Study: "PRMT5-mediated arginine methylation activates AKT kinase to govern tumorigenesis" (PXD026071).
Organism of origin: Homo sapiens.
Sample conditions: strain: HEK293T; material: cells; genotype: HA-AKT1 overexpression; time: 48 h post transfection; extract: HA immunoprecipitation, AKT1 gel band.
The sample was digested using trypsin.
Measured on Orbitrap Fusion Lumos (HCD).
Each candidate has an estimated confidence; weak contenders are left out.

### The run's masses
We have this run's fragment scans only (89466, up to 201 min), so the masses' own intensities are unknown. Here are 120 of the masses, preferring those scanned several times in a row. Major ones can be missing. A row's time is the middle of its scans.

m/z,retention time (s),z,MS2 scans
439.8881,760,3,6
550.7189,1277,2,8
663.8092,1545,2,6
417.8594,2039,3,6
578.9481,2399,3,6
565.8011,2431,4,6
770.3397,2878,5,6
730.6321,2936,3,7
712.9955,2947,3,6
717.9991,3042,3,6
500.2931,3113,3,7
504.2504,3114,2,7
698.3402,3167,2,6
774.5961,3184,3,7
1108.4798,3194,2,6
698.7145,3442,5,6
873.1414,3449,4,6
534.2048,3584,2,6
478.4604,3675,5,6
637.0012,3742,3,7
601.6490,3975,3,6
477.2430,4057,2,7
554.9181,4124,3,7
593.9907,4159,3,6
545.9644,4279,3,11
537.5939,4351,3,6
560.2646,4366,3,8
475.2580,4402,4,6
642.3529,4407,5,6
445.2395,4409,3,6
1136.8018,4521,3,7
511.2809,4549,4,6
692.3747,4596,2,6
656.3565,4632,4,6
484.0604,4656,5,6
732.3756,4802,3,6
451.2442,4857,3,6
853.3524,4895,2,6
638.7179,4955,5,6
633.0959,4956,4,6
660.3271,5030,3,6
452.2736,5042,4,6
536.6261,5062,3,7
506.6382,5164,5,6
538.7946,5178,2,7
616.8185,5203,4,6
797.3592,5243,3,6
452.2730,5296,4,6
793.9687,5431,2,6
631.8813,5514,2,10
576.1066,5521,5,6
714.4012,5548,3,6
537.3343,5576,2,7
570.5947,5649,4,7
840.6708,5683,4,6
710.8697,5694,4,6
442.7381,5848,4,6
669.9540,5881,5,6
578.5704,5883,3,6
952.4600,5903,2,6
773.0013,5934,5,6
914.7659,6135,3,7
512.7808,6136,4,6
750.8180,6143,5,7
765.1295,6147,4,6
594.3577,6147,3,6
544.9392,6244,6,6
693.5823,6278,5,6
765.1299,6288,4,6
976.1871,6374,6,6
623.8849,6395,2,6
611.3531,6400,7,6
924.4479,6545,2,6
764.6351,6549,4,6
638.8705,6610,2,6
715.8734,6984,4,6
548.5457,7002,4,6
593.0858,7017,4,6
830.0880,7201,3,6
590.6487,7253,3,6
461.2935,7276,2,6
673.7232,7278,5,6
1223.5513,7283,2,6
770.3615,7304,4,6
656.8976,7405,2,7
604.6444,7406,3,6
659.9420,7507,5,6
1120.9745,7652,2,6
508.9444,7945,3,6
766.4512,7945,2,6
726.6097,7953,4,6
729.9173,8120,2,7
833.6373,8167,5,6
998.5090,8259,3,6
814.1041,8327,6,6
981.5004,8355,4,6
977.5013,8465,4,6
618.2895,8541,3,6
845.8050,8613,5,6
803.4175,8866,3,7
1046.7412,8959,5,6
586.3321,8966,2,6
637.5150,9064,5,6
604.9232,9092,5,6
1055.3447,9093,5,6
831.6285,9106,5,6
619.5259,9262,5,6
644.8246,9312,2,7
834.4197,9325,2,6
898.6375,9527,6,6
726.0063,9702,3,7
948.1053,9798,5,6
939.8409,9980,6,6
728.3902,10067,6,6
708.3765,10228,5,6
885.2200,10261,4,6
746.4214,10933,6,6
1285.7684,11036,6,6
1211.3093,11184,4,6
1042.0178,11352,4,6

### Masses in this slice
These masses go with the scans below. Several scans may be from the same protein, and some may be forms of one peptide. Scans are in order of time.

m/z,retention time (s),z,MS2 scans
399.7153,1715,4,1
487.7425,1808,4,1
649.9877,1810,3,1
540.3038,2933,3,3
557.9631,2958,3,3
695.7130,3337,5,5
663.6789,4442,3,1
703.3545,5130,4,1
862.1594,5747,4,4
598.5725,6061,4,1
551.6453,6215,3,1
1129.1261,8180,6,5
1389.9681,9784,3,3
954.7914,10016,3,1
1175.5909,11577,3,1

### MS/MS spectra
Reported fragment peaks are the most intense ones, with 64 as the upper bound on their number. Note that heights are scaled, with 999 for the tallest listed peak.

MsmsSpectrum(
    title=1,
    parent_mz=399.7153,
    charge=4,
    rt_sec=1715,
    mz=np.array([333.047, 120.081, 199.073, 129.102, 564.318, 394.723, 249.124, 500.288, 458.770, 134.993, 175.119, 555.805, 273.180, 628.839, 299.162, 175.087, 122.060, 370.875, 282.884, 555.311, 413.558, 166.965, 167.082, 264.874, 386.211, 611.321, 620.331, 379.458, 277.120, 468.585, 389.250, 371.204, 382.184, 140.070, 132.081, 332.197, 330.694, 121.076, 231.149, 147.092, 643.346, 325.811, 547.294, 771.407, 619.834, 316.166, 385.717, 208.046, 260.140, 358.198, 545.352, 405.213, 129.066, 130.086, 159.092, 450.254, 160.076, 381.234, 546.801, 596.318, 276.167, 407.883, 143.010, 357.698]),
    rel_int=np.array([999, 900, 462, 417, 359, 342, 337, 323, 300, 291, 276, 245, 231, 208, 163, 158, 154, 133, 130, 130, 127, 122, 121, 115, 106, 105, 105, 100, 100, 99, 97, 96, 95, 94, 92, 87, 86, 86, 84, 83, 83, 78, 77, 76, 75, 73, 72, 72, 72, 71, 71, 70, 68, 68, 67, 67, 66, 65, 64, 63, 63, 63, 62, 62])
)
Fragment assignments: 175.119 y1, 389.250 y3, 545.352 y4, 273.180 y4++, 330.694 y5++, 394.723 y6++, 458.770 y7++, 596.318 y9++, 405.213 b3, 643.346 y5-NH3, 771.407 y6-NH3, 385.717 y6-H2O++, 386.211 y6-NH3++, 450.254 y7-NH3++, 564.318 y9-CH4SO++, 120.081 imm(F)
Putative IDs:
- KFEQM(ox)KQDRITR, 99%
Protein: Polyadenylate-binding protein 1 (PABPC1, P11940)

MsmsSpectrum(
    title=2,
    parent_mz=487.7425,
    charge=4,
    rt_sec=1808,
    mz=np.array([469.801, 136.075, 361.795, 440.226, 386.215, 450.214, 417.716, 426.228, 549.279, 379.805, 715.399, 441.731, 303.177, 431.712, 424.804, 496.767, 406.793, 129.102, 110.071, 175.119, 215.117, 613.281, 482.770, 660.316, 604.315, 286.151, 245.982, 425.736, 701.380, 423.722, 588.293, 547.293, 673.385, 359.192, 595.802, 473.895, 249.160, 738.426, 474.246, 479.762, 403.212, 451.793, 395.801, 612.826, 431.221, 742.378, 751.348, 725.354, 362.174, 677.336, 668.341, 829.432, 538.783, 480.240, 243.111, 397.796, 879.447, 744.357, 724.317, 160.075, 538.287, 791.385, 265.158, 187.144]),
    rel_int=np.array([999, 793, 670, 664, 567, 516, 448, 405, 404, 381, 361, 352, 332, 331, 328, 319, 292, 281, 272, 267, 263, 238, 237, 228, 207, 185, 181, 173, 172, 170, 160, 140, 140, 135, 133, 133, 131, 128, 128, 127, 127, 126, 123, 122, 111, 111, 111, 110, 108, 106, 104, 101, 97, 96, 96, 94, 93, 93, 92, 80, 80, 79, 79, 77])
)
Fragment assignments: 175.119 y1, 303.177 y2, 450.214 y3, 613.281 y4, 742.378 b6, 879.447 b7, 440.226 b7++, 496.767 b8++, 547.293 b9++, 604.315 b10++, 403.212 b10+++, 668.341 b11++, 286.151 y2-NH3, 386.215 y3-CH4SO, 549.279 y4-CH4SO, 677.336 y5-CH4SO, 724.317 y5-NH3, 791.385 y6-CH4SO, 725.354 b6-NH3, 431.221 b7-H2O++, 431.712 b7-NH3++, 538.287 b9-H2O++, 538.783 b9-NH3++, 595.802 b10-NH3++, 359.192 a3, 110.071 imm(H), 136.075 imm(Y)
Putative IDs:
- KEERQAHLTNQYM(ox)QR, 99%
Protein: Polyadenylate-binding protein 1 (PABPC1, P11940)

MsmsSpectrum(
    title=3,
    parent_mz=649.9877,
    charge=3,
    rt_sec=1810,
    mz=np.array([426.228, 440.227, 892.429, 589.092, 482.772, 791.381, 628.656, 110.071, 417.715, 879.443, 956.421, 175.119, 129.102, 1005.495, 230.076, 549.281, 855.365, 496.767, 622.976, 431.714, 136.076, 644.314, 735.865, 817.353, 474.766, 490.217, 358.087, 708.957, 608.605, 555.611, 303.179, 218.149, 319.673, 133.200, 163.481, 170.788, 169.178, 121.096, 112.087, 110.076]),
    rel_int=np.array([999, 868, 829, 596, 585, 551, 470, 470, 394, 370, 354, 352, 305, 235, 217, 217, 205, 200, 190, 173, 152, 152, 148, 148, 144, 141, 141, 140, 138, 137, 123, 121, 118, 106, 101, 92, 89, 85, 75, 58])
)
The same neutral mass as scan 2, at another charge and at about the same time. Shared peaks include scan 2's b7, b7++, b8++, y1 and y2.
Fragment assignments: 175.119 y1, 303.179 y2, 855.365 y6, 956.421 y7, 879.443 b7, 440.227 b7++, 496.767 b8++, 549.281 y4-CH4SO, 791.381 y6-CH4SO, 892.429 y7-CH4SO, 431.714 b7-NH3++, 628.656 prec-CH4SO+++, 644.314 prec-NH3+++, 110.071 imm(H), 112.087 imm(R-NH3), 136.076 imm(Y)
Putative IDs:
- KEERQAHLTNQYM(ox)QR, 90%
Protein: Polyadenylate-binding protein 1 (PABPC1, P11940)

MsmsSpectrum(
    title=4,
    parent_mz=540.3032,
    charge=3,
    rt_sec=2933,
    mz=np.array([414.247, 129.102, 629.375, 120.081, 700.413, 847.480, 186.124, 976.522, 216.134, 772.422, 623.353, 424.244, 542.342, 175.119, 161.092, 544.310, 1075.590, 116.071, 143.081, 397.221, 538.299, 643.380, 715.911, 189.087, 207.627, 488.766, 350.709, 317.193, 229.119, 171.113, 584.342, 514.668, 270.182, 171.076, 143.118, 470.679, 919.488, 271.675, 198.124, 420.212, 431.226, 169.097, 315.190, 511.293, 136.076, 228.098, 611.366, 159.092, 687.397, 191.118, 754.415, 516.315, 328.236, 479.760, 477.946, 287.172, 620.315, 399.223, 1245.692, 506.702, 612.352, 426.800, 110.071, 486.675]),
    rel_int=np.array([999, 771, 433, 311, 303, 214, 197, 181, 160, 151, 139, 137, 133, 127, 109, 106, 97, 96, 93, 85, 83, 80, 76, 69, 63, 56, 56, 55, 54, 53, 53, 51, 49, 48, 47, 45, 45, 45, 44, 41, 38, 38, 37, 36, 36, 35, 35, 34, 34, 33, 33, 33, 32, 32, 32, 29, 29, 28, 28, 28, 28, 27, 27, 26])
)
Fragment assignments: 175.119 y1, 317.193 y3, 414.247 y4, 207.627 y4++, 542.342 y5, 271.675 y5++, 629.375 y6, 315.190 y6++, 700.413 y7, 350.709 y7++, 847.480 y8, 424.244 y8++, 976.522 y9, 488.766 y9++, 1075.590 y10, 538.299 y10++, 1245.692 y12, 623.353 y12++, 687.397 y13++, 715.911 y14++, 511.293 y15+++, 189.087 b2, 431.226 b5, 544.310 b6, 643.380 b7, 772.422 b8, 919.488 b9, 397.221 y4-NH3, 611.366 y6-H2O, 612.352 y6-NH3, 479.760 y9-H2O++, 171.076 b2-H2O, 228.098 b3-H2O, 754.415 b8-H2O, 161.092 a2, 516.315 a6, 143.081 internal-AA, 143.118 internal-GI-CO, 169.097 internal-PA, 171.113 internal-GI, 186.124 internal-GK, 198.124 internal-SK-H2O, 216.134 internal-SK, 229.119 internal-VE, 270.182 internal-GIV, 287.172 internal-TGK, 399.223 internal-GIVE, 120.081 imm(F)
Putative IDs:
- STGKGIVEFASKPAAR, 99%
Protein: Splicing factor, proline- and glutamine-rich (SFPQ, P23246)

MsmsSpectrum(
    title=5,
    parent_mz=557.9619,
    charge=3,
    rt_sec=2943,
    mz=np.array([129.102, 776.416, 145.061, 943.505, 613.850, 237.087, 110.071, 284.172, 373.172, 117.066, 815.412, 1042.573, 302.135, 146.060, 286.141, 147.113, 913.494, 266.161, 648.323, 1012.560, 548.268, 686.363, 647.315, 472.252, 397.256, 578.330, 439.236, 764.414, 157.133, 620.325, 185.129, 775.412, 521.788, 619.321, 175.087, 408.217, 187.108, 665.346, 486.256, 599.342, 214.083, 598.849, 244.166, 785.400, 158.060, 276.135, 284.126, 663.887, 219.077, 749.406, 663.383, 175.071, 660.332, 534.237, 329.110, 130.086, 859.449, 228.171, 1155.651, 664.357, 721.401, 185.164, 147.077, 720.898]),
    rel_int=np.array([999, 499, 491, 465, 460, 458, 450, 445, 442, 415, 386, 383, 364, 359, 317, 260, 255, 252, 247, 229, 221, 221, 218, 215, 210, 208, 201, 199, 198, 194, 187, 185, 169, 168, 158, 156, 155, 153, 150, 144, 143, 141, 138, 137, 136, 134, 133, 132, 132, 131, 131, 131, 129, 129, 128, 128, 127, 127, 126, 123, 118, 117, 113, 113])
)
Fragment assignments: no ion series assigned
Putative IDs: unknown

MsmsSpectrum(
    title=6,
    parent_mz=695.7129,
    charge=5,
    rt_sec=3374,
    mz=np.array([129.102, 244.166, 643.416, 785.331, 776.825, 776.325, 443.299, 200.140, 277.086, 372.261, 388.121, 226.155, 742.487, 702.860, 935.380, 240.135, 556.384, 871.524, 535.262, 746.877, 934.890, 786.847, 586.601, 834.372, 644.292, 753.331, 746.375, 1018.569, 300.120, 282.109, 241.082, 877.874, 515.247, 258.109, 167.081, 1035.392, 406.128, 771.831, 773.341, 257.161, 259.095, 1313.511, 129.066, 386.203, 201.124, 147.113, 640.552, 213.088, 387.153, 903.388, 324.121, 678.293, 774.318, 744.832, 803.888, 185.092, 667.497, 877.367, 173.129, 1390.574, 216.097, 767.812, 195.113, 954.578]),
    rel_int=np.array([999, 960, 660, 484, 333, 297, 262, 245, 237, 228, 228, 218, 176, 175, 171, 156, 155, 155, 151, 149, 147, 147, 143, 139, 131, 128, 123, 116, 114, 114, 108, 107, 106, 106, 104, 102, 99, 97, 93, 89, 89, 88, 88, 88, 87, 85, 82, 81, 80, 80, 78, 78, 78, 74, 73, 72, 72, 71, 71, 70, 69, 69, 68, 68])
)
Fragment assignments: no ion series assigned
Putative IDs: unknown
Seems to contain ions of: KQEEEEM(ox)DFRSGSPSDNSGAEEM(ox)EVSLAKPK (5+, m/z 695.51): 147.113 y1, 244.166 y2, 257.161 b2, 372.261 y3, 386.203 b3, 443.299 y4, 515.247 b4, 556.384 y5, 643.416 y6, 644.292 b5, 742.487 y7, 871.524 y8, 1035.392 b8

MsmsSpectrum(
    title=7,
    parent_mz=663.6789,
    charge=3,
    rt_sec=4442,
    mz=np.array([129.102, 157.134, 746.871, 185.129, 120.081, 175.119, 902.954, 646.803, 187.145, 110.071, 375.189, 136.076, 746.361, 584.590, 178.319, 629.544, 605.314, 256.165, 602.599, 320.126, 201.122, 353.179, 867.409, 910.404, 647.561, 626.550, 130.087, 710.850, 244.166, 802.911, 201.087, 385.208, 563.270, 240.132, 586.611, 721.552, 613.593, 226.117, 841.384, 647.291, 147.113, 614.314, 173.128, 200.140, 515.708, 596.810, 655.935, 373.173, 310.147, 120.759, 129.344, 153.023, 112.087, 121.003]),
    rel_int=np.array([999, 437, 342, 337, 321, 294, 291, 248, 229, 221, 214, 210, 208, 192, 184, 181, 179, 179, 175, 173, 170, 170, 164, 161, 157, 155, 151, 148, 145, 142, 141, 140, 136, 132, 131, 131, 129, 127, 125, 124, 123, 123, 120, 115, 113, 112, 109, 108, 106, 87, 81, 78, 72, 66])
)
Fragment assignments: 175.119 y1, 375.189 y6++, 646.803 y11++, 710.850 y12++, 746.361 y13++, 802.911 y14++, 902.954 y16++, 185.129 b2, 256.165 b3, 385.208 b4, 157.134 a2, 112.087 imm(R-NH3)
Putative IDs:
- ALAEIAKAELDDTP(ox)M(ox)RGR, 35%
- another sequence or form, 65%
Protein: Splicing factor, proline- and glutamine-rich (SFPQ, P23246), if the peptide is right

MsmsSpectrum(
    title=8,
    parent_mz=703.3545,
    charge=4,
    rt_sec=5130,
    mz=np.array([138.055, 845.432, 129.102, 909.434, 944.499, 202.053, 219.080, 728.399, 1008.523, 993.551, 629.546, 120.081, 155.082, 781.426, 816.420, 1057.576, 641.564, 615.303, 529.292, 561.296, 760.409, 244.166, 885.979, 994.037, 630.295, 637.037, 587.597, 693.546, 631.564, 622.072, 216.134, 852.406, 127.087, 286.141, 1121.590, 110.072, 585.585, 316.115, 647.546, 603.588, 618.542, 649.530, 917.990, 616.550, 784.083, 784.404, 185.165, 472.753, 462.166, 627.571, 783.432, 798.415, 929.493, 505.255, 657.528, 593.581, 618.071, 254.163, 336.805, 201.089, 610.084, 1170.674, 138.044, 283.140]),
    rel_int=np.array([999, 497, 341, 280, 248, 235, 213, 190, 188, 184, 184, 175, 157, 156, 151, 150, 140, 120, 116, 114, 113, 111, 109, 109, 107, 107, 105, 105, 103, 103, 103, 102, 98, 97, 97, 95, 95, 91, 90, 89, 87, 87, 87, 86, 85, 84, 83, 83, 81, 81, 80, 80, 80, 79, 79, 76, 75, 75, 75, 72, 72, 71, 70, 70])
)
Fragment assignments: 244.166 y2, 852.406 y7, 909.434 y8, 1121.590 y10, 561.296 y10++, 760.409 y14++, 917.990 y17++, 219.080 b2, 462.166 b4, 129.102 y1-H2O, 155.082 b2-CH4SO, 283.140 b3-CH4SO
Putative IDs:
- AM(ox)QDAEVSKSDIGEVILVGGMTRM(diox)PK, 20%
- AM(ox)QDAEVSKSDIGEVILVGGM(diox)TRMPK, 20%
- another sequence or form, 60%
Protein: Stress-70 protein, mitochondrial (HSPA9, P38646), if the peptide is right

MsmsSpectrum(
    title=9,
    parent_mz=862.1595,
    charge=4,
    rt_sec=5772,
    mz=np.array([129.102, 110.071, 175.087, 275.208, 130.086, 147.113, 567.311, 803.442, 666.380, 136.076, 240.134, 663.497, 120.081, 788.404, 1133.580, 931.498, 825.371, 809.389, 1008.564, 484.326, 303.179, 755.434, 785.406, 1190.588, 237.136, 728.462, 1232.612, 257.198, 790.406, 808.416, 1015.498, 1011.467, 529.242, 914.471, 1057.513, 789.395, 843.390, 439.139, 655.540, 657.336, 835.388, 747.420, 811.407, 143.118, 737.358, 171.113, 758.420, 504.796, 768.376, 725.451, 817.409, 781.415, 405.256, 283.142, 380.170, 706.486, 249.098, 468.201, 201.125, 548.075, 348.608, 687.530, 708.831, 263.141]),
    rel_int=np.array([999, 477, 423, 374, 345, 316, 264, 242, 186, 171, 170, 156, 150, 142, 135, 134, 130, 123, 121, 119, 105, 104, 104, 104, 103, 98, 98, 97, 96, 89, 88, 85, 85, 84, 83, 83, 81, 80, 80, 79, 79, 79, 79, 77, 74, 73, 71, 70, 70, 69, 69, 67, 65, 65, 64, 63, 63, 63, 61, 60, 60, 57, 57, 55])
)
Fragment assignments: no ion series assigned
Putative IDs: unidentified

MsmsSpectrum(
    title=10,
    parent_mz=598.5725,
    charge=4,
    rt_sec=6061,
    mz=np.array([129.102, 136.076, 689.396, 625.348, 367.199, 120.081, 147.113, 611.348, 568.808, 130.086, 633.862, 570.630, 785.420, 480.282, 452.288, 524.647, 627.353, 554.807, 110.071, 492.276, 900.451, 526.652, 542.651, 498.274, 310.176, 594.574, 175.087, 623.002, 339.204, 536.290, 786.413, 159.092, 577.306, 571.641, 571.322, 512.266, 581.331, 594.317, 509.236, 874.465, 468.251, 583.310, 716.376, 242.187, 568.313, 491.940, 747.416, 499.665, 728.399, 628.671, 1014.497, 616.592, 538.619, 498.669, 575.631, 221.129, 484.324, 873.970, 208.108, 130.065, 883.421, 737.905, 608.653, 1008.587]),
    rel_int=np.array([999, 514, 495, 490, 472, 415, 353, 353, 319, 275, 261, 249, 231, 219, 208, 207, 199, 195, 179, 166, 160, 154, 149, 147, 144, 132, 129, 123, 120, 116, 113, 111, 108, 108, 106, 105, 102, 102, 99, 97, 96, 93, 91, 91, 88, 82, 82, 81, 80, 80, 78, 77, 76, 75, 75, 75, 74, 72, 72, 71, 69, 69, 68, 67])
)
Fragment assignments: no ion series assigned
Putative IDs: unidentified

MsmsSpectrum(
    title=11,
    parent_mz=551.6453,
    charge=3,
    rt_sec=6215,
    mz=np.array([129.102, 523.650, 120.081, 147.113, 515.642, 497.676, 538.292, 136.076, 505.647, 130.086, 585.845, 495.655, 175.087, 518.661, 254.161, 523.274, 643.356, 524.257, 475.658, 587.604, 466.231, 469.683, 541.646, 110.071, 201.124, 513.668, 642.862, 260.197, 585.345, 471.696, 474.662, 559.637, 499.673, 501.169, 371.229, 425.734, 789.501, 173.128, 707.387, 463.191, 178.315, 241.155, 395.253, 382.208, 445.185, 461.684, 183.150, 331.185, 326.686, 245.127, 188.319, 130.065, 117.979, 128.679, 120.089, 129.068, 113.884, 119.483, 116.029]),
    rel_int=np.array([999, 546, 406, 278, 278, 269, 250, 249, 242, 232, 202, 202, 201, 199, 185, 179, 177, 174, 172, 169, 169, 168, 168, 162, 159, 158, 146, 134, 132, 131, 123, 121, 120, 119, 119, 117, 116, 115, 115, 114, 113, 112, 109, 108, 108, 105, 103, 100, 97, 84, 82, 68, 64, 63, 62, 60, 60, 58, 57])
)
Fragment assignments: no ion series assigned
Putative IDs: not identified

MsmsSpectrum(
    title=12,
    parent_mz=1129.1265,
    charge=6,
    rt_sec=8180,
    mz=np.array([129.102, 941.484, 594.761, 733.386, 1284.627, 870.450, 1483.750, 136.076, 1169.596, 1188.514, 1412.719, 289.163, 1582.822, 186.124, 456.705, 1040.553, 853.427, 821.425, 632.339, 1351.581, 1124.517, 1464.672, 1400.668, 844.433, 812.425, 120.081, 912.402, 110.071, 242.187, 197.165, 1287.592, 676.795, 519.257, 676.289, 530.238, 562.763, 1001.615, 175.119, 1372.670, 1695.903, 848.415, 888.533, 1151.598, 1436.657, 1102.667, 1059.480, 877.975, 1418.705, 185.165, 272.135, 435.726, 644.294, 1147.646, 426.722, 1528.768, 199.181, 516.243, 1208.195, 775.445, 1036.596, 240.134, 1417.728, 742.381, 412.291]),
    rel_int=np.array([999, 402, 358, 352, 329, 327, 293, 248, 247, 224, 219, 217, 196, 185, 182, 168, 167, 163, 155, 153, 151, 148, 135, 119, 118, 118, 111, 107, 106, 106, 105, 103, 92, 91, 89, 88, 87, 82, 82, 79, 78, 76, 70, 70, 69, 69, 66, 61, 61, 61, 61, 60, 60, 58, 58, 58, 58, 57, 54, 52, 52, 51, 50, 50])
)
Fragment assignments: no ion series assigned
Putative IDs: none found

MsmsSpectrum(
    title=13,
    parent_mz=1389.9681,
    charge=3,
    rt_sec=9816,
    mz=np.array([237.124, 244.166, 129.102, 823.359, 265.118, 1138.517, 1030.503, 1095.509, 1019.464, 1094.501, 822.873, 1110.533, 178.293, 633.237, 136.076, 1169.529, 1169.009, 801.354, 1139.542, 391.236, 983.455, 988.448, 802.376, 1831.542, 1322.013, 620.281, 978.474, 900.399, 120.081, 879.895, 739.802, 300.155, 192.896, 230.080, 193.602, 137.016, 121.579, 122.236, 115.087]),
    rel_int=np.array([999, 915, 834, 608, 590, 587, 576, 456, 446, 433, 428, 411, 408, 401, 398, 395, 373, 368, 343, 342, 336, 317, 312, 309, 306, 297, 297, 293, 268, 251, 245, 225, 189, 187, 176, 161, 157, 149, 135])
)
Fragment assignments: no ion series assigned
Putative IDs: none found

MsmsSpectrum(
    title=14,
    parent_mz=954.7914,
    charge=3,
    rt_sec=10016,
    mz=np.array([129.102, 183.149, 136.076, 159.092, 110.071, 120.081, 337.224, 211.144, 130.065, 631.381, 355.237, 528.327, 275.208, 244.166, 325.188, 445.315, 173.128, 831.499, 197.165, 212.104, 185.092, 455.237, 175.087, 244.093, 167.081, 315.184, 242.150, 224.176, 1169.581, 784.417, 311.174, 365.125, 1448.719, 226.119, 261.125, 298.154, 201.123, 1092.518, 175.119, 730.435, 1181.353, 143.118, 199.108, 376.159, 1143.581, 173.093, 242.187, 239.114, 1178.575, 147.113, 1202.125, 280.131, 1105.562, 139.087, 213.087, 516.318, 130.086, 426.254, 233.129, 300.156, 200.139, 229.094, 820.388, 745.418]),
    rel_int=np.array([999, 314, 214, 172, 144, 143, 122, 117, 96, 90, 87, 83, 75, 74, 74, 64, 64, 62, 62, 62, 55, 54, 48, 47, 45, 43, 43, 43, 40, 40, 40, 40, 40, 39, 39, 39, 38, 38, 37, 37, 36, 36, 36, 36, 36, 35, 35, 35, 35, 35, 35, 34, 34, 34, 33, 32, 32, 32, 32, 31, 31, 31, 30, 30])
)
Fragment assignments: 147.113 y1, 129.102 b2++, 1178.575 b22++, 130.086 y1-NH3, 300.156 internal-ALD
Putative IDs:
- KKASNGNARPETVTNDDEEALDEETK at M+1, 30%
- THTGEKPFEC(cam)GEC(cam)GKAFSQSAHLRK, 10%
- another sequence or form, 60%
Protein: RNA-binding protein 25 (RBM25, P49756), if the peptide is right

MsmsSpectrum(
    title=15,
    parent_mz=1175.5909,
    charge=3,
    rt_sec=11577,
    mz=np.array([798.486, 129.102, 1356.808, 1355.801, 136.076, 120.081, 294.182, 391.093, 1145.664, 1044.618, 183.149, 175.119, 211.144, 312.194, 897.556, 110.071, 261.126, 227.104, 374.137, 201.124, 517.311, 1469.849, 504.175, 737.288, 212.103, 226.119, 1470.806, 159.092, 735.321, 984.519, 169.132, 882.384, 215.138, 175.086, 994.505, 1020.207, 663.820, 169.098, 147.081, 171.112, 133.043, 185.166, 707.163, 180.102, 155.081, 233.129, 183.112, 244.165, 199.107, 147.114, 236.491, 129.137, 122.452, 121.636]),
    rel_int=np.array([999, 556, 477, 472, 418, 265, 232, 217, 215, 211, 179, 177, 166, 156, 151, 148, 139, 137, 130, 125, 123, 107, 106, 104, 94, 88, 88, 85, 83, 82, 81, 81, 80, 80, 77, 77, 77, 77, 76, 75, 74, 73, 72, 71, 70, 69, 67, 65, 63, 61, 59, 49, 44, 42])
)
Fragment assignments: 175.119 y1, 517.311 y5, 798.486 y8, 897.556 y9, 1044.618 y10, 1145.664 y11, 1355.801 y13, 1469.849 y14, 261.126 b2, 882.384 b7, 233.129 a2, 294.182 internal-PLT-H2O, 312.194 internal-PLT, 374.137 internal-PEM(ox), 391.093 internal-C(cam)DD, 504.175 internal-LC(cam)DD, 120.081 imm(F), 133.043 imm(C(cam)), 1356.808 y13 isotope
Putative IDs:
- LM(ox)TPEM(ox)FSEILC(cam)DDLDLNPLTFVPAIASAIR, 90%
Protein: SWI/SNF-related matrix-associated actin-dependent regulator of chromatin subfamily B member 1 (SMARCB1, Q12824)

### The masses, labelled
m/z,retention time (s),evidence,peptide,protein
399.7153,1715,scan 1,KFEQM(ox)KQDRITR,PABPC1
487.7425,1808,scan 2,KEERQAHLTNQYM(ox)QR,PABPC1
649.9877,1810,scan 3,KEERQAHLTNQYM(ox)QR,PABPC1
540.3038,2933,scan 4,STGKGIVEFASKPAAR,SFPQ
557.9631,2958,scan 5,unknown,-
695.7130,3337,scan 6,unknown,-
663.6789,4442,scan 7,ALAEIAKAELDDTP(ox)M(ox)RGR (only a guess),"SFPQ, if the peptide is right"
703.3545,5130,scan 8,AM(ox)QDAEVSKSDIGEVILVGGMTRM(diox)PK (only a guess),"HSPA9, if the peptide is right"
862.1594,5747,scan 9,unknown,-
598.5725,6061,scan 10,unknown,-
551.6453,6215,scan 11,unknown,-
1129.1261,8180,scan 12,unknown,-
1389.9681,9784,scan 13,unknown,-
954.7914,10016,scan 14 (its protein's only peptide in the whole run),KKASNGNARPETVTNDDEEALDEETK at M+1 (only a guess),"RBM25, if the peptide is right (rests on one peptide)"
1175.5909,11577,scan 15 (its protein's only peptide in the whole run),LM(ox)TPEM(ox)FSEILC(cam)DDLDLNPLTFVPAIASAIR,SMARCB1 (rests on one peptide)

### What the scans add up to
- Scans 1, 2 and 3: 2 peptides of Polyadenylate-binding protein 1 (PABPC1, P11940). These scans cover residues 279-290 and 371-385 of its 636 residues.